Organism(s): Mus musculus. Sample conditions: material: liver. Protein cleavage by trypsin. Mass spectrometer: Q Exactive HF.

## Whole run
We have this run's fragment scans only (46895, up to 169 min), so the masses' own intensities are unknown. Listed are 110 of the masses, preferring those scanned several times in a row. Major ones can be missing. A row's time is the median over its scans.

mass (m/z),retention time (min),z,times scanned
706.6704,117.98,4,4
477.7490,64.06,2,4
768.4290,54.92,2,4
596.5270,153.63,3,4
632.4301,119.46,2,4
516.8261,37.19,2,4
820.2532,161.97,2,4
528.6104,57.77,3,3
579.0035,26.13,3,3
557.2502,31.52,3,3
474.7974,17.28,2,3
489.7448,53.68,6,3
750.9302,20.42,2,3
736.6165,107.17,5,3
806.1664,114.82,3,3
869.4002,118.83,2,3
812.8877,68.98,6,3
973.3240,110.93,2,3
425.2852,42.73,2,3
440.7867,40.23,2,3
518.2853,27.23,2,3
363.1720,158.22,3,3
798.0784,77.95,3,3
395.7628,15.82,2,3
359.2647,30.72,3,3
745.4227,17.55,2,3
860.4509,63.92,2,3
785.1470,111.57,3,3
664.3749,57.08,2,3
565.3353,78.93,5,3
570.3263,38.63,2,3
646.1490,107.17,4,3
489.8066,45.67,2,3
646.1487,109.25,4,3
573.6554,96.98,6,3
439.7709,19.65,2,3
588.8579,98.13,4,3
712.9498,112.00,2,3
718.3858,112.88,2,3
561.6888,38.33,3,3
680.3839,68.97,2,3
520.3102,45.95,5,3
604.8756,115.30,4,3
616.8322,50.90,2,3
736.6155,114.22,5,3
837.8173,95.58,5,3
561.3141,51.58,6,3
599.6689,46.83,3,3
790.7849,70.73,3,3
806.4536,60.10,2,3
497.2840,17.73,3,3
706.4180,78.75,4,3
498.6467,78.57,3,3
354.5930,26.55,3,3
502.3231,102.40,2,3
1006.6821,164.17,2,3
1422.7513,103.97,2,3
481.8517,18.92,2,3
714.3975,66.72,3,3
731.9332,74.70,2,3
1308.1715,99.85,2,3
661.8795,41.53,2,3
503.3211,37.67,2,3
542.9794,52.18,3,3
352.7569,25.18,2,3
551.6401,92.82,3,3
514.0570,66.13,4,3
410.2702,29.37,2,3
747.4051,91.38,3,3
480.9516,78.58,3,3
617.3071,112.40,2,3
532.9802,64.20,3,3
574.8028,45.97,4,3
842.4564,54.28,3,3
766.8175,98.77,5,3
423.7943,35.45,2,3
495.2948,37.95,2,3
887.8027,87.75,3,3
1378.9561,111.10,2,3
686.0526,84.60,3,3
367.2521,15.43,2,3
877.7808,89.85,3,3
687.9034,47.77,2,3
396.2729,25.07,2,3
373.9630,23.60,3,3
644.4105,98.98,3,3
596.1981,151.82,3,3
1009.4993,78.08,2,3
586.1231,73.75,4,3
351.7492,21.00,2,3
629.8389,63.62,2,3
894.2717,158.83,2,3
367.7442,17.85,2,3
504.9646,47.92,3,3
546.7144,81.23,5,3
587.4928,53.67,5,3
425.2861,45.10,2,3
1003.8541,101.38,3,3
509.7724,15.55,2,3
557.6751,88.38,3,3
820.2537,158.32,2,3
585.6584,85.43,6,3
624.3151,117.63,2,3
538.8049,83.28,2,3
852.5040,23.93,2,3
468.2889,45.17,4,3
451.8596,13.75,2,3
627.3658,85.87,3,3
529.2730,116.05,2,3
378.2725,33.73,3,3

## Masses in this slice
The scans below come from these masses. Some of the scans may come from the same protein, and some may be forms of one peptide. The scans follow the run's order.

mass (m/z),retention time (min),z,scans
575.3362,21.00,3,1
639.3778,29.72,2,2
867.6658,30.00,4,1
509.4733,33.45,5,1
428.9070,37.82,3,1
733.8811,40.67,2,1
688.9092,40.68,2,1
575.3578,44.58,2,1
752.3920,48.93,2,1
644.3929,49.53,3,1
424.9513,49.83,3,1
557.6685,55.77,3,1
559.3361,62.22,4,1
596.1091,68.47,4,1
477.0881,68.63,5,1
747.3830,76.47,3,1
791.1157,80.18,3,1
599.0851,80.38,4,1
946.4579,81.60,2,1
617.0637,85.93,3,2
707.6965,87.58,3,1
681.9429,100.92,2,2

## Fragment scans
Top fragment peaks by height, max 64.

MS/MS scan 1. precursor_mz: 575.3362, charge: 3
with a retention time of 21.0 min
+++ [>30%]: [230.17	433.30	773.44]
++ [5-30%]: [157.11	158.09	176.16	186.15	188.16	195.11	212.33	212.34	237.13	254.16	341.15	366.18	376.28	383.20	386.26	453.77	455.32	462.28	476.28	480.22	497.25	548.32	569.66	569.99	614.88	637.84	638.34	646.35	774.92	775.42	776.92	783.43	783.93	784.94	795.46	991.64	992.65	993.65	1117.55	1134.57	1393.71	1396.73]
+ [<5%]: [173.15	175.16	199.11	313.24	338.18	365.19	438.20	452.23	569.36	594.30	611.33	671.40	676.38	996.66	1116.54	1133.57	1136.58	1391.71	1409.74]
Candidate peptides: {"RPENPK[TMT6plex]PQDGK[TMT6plex]": "almost certain, 99%"}
From: Y-box-binding protein 1 (Ybx1, P62960)
Peak assignments:
376.28  y1
433.30  y2
548.32  y3
676.38  y4
773.44  y5
671.40  y8^2
254.16  b2
383.20  b3
497.25  b4
594.30  b5
476.28  b6^2
646.35  b9^2
237.13  b2-NH3
365.19  b3-H2O
366.18  b3-NH3
480.22  b4-NH3
637.84  b9-NH3^2
569.66  parent-NH3^3
341.15  internal PEN
438.20  internal PENP
569.36  internal NPK[TMT6plex]
795.46  internal PENPK[TMT6plex]
230.17  intact tag
569.99  parent-NH3^3 iso1
638.34  b9-NH3^2 iso1

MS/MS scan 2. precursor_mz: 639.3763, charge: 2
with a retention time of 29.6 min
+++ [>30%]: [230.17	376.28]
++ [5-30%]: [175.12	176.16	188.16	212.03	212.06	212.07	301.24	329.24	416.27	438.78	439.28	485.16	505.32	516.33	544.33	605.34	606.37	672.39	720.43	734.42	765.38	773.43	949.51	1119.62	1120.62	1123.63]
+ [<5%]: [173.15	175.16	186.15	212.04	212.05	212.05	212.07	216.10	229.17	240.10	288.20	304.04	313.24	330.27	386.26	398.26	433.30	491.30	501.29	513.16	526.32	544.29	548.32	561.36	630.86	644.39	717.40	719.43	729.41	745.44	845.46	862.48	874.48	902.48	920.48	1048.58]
Candidate peptides: {"[TMT6plex]-VSQQTEK[TMT6plex]": "almost certain, 99%"}
From: Programmed cell death protein 5 (Pdcd5, P56812)
Peak assignments:
376.28  y1
505.32  y2
606.37  y3
734.42  y4
862.48  y5
949.51  y6
329.24  b1
416.27  b2
544.33  b3
672.39  b4
773.43  b5
902.48  b6
717.40  y4-NH3
845.46  y5-NH3
398.26  b2-H2O
526.32  b3-H2O
301.24  a1
516.33  a3
644.39  a4
745.44  a5
874.48  a6
630.86  parent-NH3^2
230.17  intact tag

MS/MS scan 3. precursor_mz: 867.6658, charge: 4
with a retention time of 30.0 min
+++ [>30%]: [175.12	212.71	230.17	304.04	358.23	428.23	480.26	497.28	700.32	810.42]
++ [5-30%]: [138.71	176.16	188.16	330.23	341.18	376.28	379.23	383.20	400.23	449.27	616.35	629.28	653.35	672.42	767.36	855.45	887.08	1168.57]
Candidate peptides: {"[TMT6plex]-QPREDGNEEDK[TMT6plex]ENQGDETQGQQPPQR": "highly likely, 90%"}
From: Y-box-binding protein 1 (Ybx1, P62960)
Peak assignments:
175.12  y1
400.23  y3
497.28  y4
810.42  y7
1168.57  y10
358.23  b1
855.45  b5
428.23  b5^2
700.32  b10^2
767.36  b16^3
383.20  y3-NH3
480.26  y4-NH3
330.23  a1
230.17  intact tag

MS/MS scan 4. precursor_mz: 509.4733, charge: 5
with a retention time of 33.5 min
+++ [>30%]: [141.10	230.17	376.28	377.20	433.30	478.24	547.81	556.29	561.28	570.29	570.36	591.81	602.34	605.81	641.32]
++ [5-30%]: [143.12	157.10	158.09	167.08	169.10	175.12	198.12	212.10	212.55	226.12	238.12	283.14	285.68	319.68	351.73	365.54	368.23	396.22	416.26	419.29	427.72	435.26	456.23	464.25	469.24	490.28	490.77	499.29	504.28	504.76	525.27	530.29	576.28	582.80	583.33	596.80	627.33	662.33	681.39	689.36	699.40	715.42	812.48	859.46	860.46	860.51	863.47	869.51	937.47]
Candidate peptides: {"[TMT6plex]-HRDDTTP[Oxidation]AAAPAPQGLEHGK[TMT6plex]": "more likely than not, 75%", "something unlisted": "less likely, 25%"}
From: FAD-linked sulfhydryl oxidase ALR (Gfer, P56213), if the peptide is right
Peak assignments:
376.28  y1
433.30  y2
570.36  y3
285.68  y3^2
699.40  y4
812.48  y5
869.51  y6
435.26  y6^2
499.29  y7^2
547.81  y8^2
365.54  y8^3
583.33  y9^2
530.29  y14^3
319.68  b3^2
377.20  b4^2
427.72  b5^2
478.24  b6^2
570.29  b8^2
605.81  b9^2
641.32  b10^2
681.39  y4-H2O
490.28  y7-H2O^2
490.77  y7-NH3^2
937.47  b6-H2O
469.24  b6-H2O^2
561.28  b8-H2O^2
596.80  b9-H2O^2
141.10  internal AP-CO
169.10  internal AP
198.12  internal PQ-CO
226.12  internal PQ
283.14  internal PQG
396.22  internal PQGL
525.27  internal PQGLE
662.33  internal PQGLEH
230.17  intact tag

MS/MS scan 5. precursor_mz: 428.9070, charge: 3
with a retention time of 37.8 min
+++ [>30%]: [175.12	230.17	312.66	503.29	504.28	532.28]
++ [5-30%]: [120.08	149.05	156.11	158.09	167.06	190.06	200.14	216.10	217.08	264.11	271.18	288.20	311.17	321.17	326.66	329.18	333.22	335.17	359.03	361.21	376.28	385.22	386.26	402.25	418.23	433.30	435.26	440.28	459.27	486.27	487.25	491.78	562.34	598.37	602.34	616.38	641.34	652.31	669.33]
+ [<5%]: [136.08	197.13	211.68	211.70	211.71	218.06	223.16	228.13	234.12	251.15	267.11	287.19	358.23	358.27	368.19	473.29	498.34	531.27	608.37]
Candidate peptides: {"[TMT6plex]-MGNHLTNLR": "almost certain, 99%"}
From: Ferritin light chain 1 (Ftl1, P29391)
Peak assignments:
175.12  y1
288.20  y2
402.25  y3
503.29  y4
616.38  y5
361.21  b1
418.23  b2
532.28  b3
669.33  b4
335.17  b4^2
158.09  y1-NH3
271.18  y2-NH3
385.22  y3-NH3
486.27  y4-NH3
598.37  y5-H2O
652.31  b4-NH3
326.66  b4-NH3^2
333.22  a1
504.28  a3
641.34  a4
200.14  internal NL-CO
216.10  internal TN
223.16  internal HL-CO
228.13  internal NL
251.15  internal HL
311.17  internal LTN-H2O
329.18  internal LTN
230.17  intact tag

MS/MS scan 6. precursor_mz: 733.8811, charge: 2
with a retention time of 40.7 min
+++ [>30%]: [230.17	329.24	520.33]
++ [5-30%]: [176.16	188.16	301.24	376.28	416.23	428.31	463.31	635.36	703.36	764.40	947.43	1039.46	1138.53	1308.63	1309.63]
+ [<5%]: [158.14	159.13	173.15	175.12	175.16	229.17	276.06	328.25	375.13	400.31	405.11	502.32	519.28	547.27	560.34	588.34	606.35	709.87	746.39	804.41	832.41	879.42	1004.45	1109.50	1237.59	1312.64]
Candidate peptides: {"[TMT6plex]-VVC[Carbamidomethyl]DEN[Deamidated]GSK[TMT6plex]": "almost certain, 99%"}
From: Polyadenylate-binding protein 1 (Pabpc1, P29341)
Peak assignments:
376.28  y1
463.31  y2
520.33  y3
635.36  y4
764.40  y5
879.42  y6
1039.46  y7
1138.53  y8
329.24  b1
428.31  b2
588.34  b3
703.36  b4
832.41  b5
947.43  b6
1004.45  b7
502.32  y3-H2O
746.39  y5-H2O
301.24  a1
400.31  a2
560.34  a3
804.41  a5
276.06  internal C[Carbamidomethyl]D
375.13  internal VC[Carbamidomethyl]D
405.11  internal C[Carbamidomethyl]DE
230.17  intact tag

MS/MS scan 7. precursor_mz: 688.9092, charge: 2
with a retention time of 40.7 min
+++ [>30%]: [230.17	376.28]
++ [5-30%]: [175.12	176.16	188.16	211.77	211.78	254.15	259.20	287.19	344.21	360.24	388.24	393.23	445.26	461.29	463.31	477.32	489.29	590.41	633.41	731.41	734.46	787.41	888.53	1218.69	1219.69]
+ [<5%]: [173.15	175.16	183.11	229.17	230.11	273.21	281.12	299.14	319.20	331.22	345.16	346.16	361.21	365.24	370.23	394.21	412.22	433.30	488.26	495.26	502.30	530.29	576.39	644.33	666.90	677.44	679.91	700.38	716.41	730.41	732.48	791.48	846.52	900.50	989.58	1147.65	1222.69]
Candidate peptides: {"[TMT6plex]-GTTPGGSITK[TMT6plex]": "almost certain, 99%"}
From: Methylcrotonoyl-CoA carboxylase subunit alpha, mitochondrial (Mccc1, Q99MR8)
Peak assignments:
376.28  y1
477.32  y2
590.41  y3
677.44  y4
734.46  y5
791.48  y6
888.53  y7
989.58  y8
287.19  b1
388.24  b2
489.29  b3
700.38  b6
787.41  b7
900.50  b8
370.23  b2-H2O
259.20  a1
360.24  a2
461.29  a3
679.91  parent-H2O^2
299.14  internal PGGS
412.22  internal PGGSI
230.17  intact tag

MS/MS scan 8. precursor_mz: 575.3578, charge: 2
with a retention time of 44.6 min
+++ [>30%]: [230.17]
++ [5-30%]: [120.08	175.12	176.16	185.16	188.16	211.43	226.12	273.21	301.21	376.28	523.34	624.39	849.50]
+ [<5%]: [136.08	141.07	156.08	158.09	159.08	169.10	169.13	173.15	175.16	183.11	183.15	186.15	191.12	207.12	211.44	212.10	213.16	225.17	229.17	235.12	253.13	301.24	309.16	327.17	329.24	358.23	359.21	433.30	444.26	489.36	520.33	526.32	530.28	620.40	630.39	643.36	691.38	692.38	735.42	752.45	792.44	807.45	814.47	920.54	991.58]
Candidate peptides: unidentified

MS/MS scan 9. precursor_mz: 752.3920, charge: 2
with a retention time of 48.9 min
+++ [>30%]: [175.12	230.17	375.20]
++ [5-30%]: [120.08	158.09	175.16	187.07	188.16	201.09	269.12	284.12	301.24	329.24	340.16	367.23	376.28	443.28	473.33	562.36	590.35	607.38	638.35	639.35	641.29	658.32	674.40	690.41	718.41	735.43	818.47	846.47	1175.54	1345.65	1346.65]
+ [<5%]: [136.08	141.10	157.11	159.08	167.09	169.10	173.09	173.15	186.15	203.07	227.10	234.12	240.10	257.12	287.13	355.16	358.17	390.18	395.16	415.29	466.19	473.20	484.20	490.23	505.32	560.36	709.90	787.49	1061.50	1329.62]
Candidate peptides: {"[TMT6plex]-VNFQQPADAER": "almost certain, 99%"}
From: Polyadenylate-binding protein 1 (Pabpc1, P29341)
Peak assignments:
175.12  y1
375.20  y3
490.23  y4
658.32  y6
1061.50  y9
1175.54  y10
329.24  b1
443.28  b2
590.35  b3
718.41  b4
846.47  b5
157.11  y1-H2O
158.09  y1-NH3
287.13  y2-NH3
358.17  y3-NH3
473.20  y4-NH3
641.29  y6-NH3
301.24  a1
415.29  a2
562.36  a3
690.41  a4
818.47  a5
141.10  internal PA-CO
159.08  internal AD-CO
169.10  internal PA
173.09  internal AE-CO
187.07  internal AD
201.09  internal AE
257.12  internal QQ
284.12  internal PAD
355.16  internal PADA
390.18  internal NFQ
484.20  internal PADAE
120.08  Imm-F
230.17  intact tag

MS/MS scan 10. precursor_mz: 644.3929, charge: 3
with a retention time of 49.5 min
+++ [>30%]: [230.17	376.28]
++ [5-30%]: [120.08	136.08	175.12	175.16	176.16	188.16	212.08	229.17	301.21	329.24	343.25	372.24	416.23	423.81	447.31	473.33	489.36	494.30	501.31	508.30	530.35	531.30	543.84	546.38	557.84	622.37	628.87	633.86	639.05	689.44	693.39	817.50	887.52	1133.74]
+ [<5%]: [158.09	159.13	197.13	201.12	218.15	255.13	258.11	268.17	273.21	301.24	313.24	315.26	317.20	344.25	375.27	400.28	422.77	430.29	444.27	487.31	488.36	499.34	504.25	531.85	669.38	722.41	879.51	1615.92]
Candidate peptides: {"[TMT6plex]-ADK[TMT6plex]NQVAAEVAK[TMT6plex]": "highly likely, 90%"}
From: Methionine--tRNA ligase, cytoplasmic (Mars1, Q68FL6)
Peak assignments:
376.28  y1
447.31  y2
546.38  y3
817.50  y6
301.21  b1
416.23  b2
444.27  b4^2
508.30  b5^2
557.84  b6^2
628.87  b8^2
693.39  b9^2
430.29  y2-NH3
273.21  a1
230.17  intact tag

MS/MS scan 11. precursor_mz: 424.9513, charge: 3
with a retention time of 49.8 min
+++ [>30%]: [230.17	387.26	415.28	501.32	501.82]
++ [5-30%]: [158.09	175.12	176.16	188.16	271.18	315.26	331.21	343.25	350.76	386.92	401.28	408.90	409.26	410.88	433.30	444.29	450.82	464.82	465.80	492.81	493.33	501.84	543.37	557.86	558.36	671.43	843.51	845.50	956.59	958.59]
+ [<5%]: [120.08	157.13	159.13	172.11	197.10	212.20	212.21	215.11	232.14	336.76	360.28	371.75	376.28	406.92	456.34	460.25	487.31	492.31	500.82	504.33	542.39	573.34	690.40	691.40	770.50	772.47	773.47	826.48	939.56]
Candidate peptides: {"[TMT6plex]-LK[TMT6plex]EVGRI": "highly likely, 90%"}
From: Electron transfer flavoprotein subunit beta (Etfb, Q9DCW4)
Peak assignments:
444.29  y4
573.34  y5
465.80  y6^2
343.25  b1
350.76  b2^2
415.28  b3^2
464.82  b4^2
493.33  b5^2
271.18  y2-NH3
315.26  a1
230.17  intact tag

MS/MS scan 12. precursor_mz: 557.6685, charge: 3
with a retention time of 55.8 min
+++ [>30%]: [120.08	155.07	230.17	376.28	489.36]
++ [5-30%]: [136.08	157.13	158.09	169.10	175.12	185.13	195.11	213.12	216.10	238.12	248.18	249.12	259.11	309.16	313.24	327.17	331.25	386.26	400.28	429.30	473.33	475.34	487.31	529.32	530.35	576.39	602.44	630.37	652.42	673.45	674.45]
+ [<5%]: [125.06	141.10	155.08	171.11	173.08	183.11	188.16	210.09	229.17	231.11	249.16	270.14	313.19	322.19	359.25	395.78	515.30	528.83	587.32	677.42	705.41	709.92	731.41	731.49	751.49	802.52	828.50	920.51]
Candidate peptides: {"AK[TMT6plex]EFTNVYIK[TMT6plex]": "almost certain, 99%"}
From: Polyadenylate-binding protein 1 (Pabpc1, P29341)
Peak assignments:
376.28  y1
489.36  y2
652.42  y3
751.49  y4
429.30  b2
705.41  b4
920.51  b6
359.25  y1-NH3
530.35  a3
677.42  a4
120.08  Imm-F
136.08  Imm-Y
230.17  intact tag

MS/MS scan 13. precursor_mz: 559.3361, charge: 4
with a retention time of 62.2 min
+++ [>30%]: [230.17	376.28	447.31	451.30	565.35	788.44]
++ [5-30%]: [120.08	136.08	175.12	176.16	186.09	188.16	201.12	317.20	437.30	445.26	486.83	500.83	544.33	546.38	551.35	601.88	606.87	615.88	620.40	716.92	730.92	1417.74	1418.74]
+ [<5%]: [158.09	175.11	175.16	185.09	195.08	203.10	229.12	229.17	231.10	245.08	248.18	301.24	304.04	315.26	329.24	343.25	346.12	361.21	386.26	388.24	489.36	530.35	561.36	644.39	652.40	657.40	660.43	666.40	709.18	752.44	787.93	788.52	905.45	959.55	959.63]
Candidate peptides: {"[TMT6plex]-SAGVK[TMT6plex]VETTEDLVAK[TMT6plex]": "almost certain, 99%"}
From: Electron transfer flavoprotein subunit beta (Etfb, Q9DCW4)
Peak assignments:
376.28  y1
447.31  y2
546.38  y3
317.20  b1
388.24  b2
445.26  b3
544.33  b4
451.30  b5^2
500.83  b6^2
565.35  b7^2
615.88  b8^2
666.40  b9^2
730.92  b10^2
788.44  b11^2
606.87  b8-H2O^2
657.40  b9-H2O^2
175.11  internal TT-CO
185.09  internal TT-H2O
201.12  internal VE-CO
203.10  internal TT
229.12  internal VE
231.10  internal ET
245.08  internal ED
346.12  internal TED
230.17  intact tag

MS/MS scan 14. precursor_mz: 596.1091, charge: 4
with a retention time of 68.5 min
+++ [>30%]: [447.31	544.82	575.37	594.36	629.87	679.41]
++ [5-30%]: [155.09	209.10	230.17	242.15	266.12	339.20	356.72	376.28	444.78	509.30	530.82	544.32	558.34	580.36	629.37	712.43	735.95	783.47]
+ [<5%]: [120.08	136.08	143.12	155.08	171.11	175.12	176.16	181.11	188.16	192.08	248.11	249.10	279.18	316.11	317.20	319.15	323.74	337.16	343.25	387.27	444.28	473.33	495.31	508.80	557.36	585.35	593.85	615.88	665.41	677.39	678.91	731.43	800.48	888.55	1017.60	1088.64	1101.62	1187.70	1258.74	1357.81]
Candidate peptides: {"[TMT6plex]-SK[TMT6plex]VDEAVAVLQAHQAK[TMT6plex]": "almost certain, 99%"}
From: Polyadenylate-binding protein 1 (Pabpc1, P29341)
Peak assignments:
376.28  y1
447.31  y2
575.37  y3
712.43  y4
356.72  y4^2
783.47  y5
317.20  b1
387.27  b3^2
888.55  b4
444.78  b4^2
1017.60  b5
509.30  b5^2
1088.64  b6
544.82  b6^2
1187.70  b7
594.36  b7^2
1258.74  b8
629.87  b8^2
1357.81  b9
679.41  b9^2
735.95  b10^2
557.36  y3-H2O
558.34  y3-NH3
585.35  b7-H2O^2
143.12  internal AV-CO
171.11  internal AV
181.11  internal AH-CO
209.10  internal AH
242.15  internal LQ
266.12  internal HQ
316.11  internal DEA
337.16  internal QAH
230.17  intact tag

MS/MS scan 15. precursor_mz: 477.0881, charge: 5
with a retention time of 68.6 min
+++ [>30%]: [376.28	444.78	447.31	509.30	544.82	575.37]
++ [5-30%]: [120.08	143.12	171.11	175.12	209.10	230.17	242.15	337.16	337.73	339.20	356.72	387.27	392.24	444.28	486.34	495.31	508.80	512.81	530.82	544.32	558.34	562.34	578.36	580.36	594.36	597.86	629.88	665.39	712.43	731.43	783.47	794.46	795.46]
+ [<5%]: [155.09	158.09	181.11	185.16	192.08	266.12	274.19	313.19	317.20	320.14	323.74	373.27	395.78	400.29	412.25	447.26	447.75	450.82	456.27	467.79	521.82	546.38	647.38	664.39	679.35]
Same neutral mass as scan 14, at another charge and at about the same time. Recurring here: that scan's b7^2, b8^2, y1, y2, y3, y4, y4^2 and y5.
Candidate peptides: {"[TMT6plex]-SK[TMT6plex]VDEAVAVLQAHQAK[TMT6plex]": "almost certain, 99%"}
From: Polyadenylate-binding protein 1 (Pabpc1, P29341)
Peak assignments:
376.28  y1
447.31  y2
575.37  y3
712.43  y4
356.72  y4^2
783.47  y5
392.24  y5^2
456.27  y6^2
512.81  y7^2
562.34  y8^2
597.86  y9^2
317.20  b1
337.73  b2^2
387.27  b3^2
444.78  b4^2
509.30  b5^2
544.82  b6^2
594.36  b7^2
629.88  b8^2
558.34  y3-NH3
447.75  y6-NH3^2
143.12  internal AV-CO
171.11  internal AV
181.11  internal AH-CO
209.10  internal AH
242.15  internal LQ
266.12  internal HQ
313.19  internal LQA
337.16  internal QAH
412.25  internal AVLQ
230.17  intact tag

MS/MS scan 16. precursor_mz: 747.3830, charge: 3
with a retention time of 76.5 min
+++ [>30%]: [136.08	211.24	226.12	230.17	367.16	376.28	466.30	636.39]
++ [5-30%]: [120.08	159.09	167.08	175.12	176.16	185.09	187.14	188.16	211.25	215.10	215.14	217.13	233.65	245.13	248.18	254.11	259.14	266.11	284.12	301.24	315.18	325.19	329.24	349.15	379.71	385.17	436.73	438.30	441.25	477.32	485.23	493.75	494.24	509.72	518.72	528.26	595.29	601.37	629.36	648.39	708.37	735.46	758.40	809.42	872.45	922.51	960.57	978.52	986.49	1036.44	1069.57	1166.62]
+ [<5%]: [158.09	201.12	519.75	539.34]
Candidate peptides: no confident match

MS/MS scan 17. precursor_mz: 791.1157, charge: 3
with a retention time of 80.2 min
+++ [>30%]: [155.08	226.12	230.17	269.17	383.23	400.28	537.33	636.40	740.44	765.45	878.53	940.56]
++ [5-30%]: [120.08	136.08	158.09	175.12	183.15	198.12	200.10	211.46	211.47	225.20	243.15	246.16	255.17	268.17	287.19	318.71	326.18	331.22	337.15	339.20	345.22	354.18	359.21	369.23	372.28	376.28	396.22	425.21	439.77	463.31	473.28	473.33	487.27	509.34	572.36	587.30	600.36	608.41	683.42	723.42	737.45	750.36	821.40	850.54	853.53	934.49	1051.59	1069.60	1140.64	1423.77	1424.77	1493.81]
Candidate peptides: {"[TMT6plex]-GIHVEIPGAQAESLGPLQVAR": "almost certain, 99%"}
From: Electron transfer flavoprotein subunit beta (Etfb, Q9DCW4)
Peak assignments:
175.12  y1
246.16  y2
345.22  y3
473.28  y4
683.42  y6
740.44  y7
853.53  y8
940.56  y9
1069.60  y10
1140.64  y11
1493.81  y15
287.19  b1
400.28  b2
537.33  b3
269.17  b3^2
636.40  b4
318.71  b4^2
765.45  b5
383.23  b5^2
878.53  b6
439.77  b6^2
158.09  y1-NH3
723.42  y7-NH3
1051.59  y10-H2O
372.28  a2
509.34  a3
608.41  a4
737.45  a5
850.54  a6
155.08  internal PG
200.10  internal AQ
226.12  internal PGA
268.17  internal IPG
339.20  internal PLQ
354.18  internal PGAQ
396.22  internal GPLQ
425.21  internal PGAQA
230.17  intact tag

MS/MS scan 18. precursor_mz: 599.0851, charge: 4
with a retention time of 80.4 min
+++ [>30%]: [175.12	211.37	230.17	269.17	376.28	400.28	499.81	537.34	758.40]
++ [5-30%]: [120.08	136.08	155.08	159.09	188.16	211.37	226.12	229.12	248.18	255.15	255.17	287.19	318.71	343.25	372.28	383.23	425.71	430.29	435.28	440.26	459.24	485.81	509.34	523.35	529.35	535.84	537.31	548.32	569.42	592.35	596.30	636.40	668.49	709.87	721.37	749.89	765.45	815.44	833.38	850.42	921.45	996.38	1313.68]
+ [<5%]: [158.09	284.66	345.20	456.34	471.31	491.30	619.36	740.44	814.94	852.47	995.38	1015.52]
Candidate peptides: {"[TMT6plex]-GIHVEIPGAQAESLGPLQVAR with a sodium ion in place of a proton (+21.982 Da) (unlocalised)": "about even, 40%", "something unlisted": "about even, 60%"}
From: Electron transfer flavoprotein subunit beta (Etfb, Q9DCW4), if the peptide is right
Peak assignments:
175.12  y1
740.44  y7
709.87  y14^2
758.40  y15^2
814.94  y16^2
287.19  b1
400.28  b2
537.34  b3
269.17  b3^2
636.40  b4
318.71  b4^2
765.45  b5
383.23  b5^2
158.09  y1-NH3
749.89  y15-NH3^2
372.28  a2
509.34  a3
155.08  internal PG
226.12  internal PGA
229.12  internal VE
230.17  intact tag

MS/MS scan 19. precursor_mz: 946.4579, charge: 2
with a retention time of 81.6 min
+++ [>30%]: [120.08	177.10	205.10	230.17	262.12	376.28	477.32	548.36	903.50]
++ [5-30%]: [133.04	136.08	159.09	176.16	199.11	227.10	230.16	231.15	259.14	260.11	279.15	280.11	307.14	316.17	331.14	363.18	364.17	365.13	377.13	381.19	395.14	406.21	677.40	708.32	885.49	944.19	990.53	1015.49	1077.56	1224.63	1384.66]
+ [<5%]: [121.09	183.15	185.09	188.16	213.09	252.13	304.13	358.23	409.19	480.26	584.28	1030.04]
Candidate peptides: {"GFGFVC[Carbamidomethyl]FSSPEEATK[TMT6plex]": "almost certain, 99%"}
From: Polyadenylate-binding protein 1 (Pabpc1, P29341) (or a close relative)
Peak assignments:
376.28  y1
477.32  y2
548.36  y3
677.40  y4
903.50  y6
990.53  y7
1077.56  y8
1224.63  y9
1384.66  y10
205.10  b2
262.12  b3
409.19  b4
885.49  y6-H2O
177.10  a2
381.19  a4
185.09  internal SP
199.11  internal PE-CO
227.10  internal PE
260.11  internal VC[Carbamidomethyl]
377.13  internal C[Carbamidomethyl]FS-H2O
395.14  internal C[Carbamidomethyl]FS
120.08  Imm-F
133.04  Imm-C(cam)
230.17  intact tag

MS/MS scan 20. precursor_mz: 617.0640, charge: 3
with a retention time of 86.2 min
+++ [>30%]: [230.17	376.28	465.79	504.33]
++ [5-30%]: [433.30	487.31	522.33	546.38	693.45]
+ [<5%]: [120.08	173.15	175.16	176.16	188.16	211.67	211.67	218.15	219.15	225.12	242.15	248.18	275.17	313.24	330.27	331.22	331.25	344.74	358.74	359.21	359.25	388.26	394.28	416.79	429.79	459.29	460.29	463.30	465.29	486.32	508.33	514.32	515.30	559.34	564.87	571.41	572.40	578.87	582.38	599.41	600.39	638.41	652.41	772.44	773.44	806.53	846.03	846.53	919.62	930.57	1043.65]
Candidate peptides: {"[TMT6plex]-EK[TMT6plex]VDLLFLGK[TMT6plex]": "almost certain, 99%"}
From: Electron transfer flavoprotein subunit beta (Etfb, Q9DCW4)
Peak assignments:
376.28  y1
433.30  y2
546.38  y3
693.45  y4
806.53  y5
919.62  y6
359.21  b1
358.74  b2^2
930.57  b4
465.79  b4^2
1043.65  b5
522.33  b5^2
578.87  b6^2
652.41  b7^2
359.25  y1-NH3
331.22  a1
120.08  Imm-F
230.17  intact tag

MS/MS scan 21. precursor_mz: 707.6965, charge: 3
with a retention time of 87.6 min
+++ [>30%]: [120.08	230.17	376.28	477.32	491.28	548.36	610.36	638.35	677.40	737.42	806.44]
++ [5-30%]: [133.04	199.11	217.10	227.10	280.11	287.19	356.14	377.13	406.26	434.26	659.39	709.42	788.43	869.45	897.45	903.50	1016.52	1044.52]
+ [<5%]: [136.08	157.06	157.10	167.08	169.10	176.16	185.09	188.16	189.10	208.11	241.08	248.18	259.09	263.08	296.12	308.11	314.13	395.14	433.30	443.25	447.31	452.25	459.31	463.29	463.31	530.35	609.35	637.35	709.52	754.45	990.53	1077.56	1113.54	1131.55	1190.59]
Relative to scan 19, the neutral mass is about 229.17 Da heavier. Recurring here: that scan's y1, y2, y3, y4, y6, y7 and y8. Moved by the same mass: scan 19's b2 to 434.26, b3 to 491.28, b4 to 638.35.
Candidate peptides: {"[TMT6plex]-GFGFVC[Carbamidomethyl]FSSPEEATK[TMT6plex]": "almost certain, 99%"}
From: Polyadenylate-binding protein 1 (Pabpc1, P29341) (or a close relative)
Peak assignments:
376.28  y1
477.32  y2
548.36  y3
677.40  y4
806.44  y5
903.50  y6
452.25  y6^2
990.53  y7
1077.56  y8
287.19  b1
434.26  b2
491.28  b3
638.35  b4
737.42  b5
897.45  b6
1044.52  b7
1131.55  b8
459.31  y2-H2O
530.35  y3-H2O
659.39  y4-H2O
788.43  y5-H2O
443.25  y6-H2O^2
1113.54  b8-H2O
406.26  a2
463.29  a3
610.36  a4
709.42  a5
869.45  a6
1016.52  a7
157.10  internal SP-CO
167.08  internal SP-H2O
185.09  internal SP
199.11  internal PE-CO
227.10  internal PE
241.08  internal EE-H2O
259.09  internal EE
280.11  internal C[Carbamidomethyl]F-CO
296.12  internal SPE-H2O
308.11  internal C[Carbamidomethyl]F
314.13  internal SPE
356.14  internal PEE
377.13  internal C[Carbamidomethyl]FS-H2O
395.14  internal C[Carbamidomethyl]FS
120.08  Imm-F
133.04  Imm-C(cam)
230.17  intact tag

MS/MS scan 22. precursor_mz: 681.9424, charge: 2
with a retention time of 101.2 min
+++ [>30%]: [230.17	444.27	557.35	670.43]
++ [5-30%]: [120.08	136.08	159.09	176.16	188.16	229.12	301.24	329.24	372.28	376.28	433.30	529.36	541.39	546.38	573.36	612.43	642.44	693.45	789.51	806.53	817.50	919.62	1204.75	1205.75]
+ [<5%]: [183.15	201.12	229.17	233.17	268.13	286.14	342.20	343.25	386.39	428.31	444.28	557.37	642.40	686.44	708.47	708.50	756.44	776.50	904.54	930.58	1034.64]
Against scan 20, this peptide measures about 486.30 Da lighter. Recurring here: scan 20's y1, y2, y3, y4, y5 and y6. Shifted by that mass: scan 20's b4 to 444.27 (b2 here), b5 to 557.35 (b3 here).
Candidate peptides: {"[TMT6plex]-VDLLFLGK[TMT6plex]": "almost certain, 99%"}
From: Electron transfer flavoprotein subunit beta (Etfb, Q9DCW4)
Peak assignments:
376.28  y1
433.30  y2
546.38  y3
693.45  y4
806.53  y5
919.62  y6
1034.64  y7
329.24  b1
444.27  b2
557.35  b3
670.43  b4
817.50  b5
930.58  b6
789.51  y5-NH3
301.24  a1
529.36  a3
642.44  a4
201.12  internal DL-CO
229.12  internal DL
342.20  internal DLL
120.08  Imm-F
230.17  intact tag

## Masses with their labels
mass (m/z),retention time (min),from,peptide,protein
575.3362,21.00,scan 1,RPENPK[TMT6plex]PQDGK[TMT6plex],Ybx1
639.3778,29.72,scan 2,[TMT6plex]-VSQQTEK[TMT6plex],Pdcd5
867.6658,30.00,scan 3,[TMT6plex]-QPREDGNEEDK[TMT6plex]ENQGDETQGQQPPQR,Ybx1
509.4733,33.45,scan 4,[TMT6plex]-HRDDTTP[Oxidation]AAAPAPQGLEHGK[TMT6plex] (uncertain),"Gfer, if the peptide is right"
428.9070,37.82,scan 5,[TMT6plex]-MGNHLTNLR,Ftl1
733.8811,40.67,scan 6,[TMT6plex]-VVC[Carbamidomethyl]DEN[Deamidated]GSK[TMT6plex],Pabpc1
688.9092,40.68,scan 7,[TMT6plex]-GTTPGGSITK[TMT6plex],Mccc1
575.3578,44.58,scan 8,no label,-
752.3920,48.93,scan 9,[TMT6plex]-VNFQQPADAER,Pabpc1
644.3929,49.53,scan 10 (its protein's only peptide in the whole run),[TMT6plex]-ADK[TMT6plex]NQVAAEVAK[TMT6plex],Mars1 (rests on one peptide)
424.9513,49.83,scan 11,[TMT6plex]-LK[TMT6plex]EVGRI,Etfb
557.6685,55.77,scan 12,AK[TMT6plex]EFTNVYIK[TMT6plex],Pabpc1
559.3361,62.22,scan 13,[TMT6plex]-SAGVK[TMT6plex]VETTEDLVAK[TMT6plex],Etfb
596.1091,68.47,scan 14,[TMT6plex]-SK[TMT6plex]VDEAVAVLQAHQAK[TMT6plex],Pabpc1
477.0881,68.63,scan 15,[TMT6plex]-SK[TMT6plex]VDEAVAVLQAHQAK[TMT6plex],Pabpc1
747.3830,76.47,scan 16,no label,-
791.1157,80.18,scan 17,[TMT6plex]-GIHVEIPGAQAESLGPLQVAR,Etfb
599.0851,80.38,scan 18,[TMT6plex]-GIHVEIPGAQAESLGPLQVAR + a sodium ion in place of a proton (+21.982 Da) (site open) (only a guess),"Etfb, if the peptide is right"
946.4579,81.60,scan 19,GFGFVC[Carbamidomethyl]FSSPEEATK[TMT6plex],Pabpc1 (or a close relative)
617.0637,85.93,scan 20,[TMT6plex]-EK[TMT6plex]VDLLFLGK[TMT6plex],Etfb
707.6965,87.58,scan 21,[TMT6plex]-GFGFVC[Carbamidomethyl]FSSPEEATK[TMT6plex],Pabpc1 (or a close relative)
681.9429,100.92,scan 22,[TMT6plex]-VDLLFLGK[TMT6plex],Etfb

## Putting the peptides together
- Scans 1 and 3: 2 peptides of Y-box-binding protein 1 (Ybx1, P62960). These scans cover residues 252-277 and 289-299 of its 322 residues.
- Scans 6, 9, 12, 14, 15, 19 and 21: 5 peptides of Polyadenylate-binding protein 1 (Pabpc1, P29341). These scans cover residues 57-67, 130-138, 187-196, 334-348 and 605-620 of its 636 residues. 1 of the peptides could also come from a close relative.
- Scans 11, 13, 17, 20 and 22: 5 peptides of Electron transfer flavoprotein subunit beta (Etfb, Q9DCW4). These scans cover residues 86-106, 115-124 and 234-255 of its 255 residues. Scan 18 may belong here too.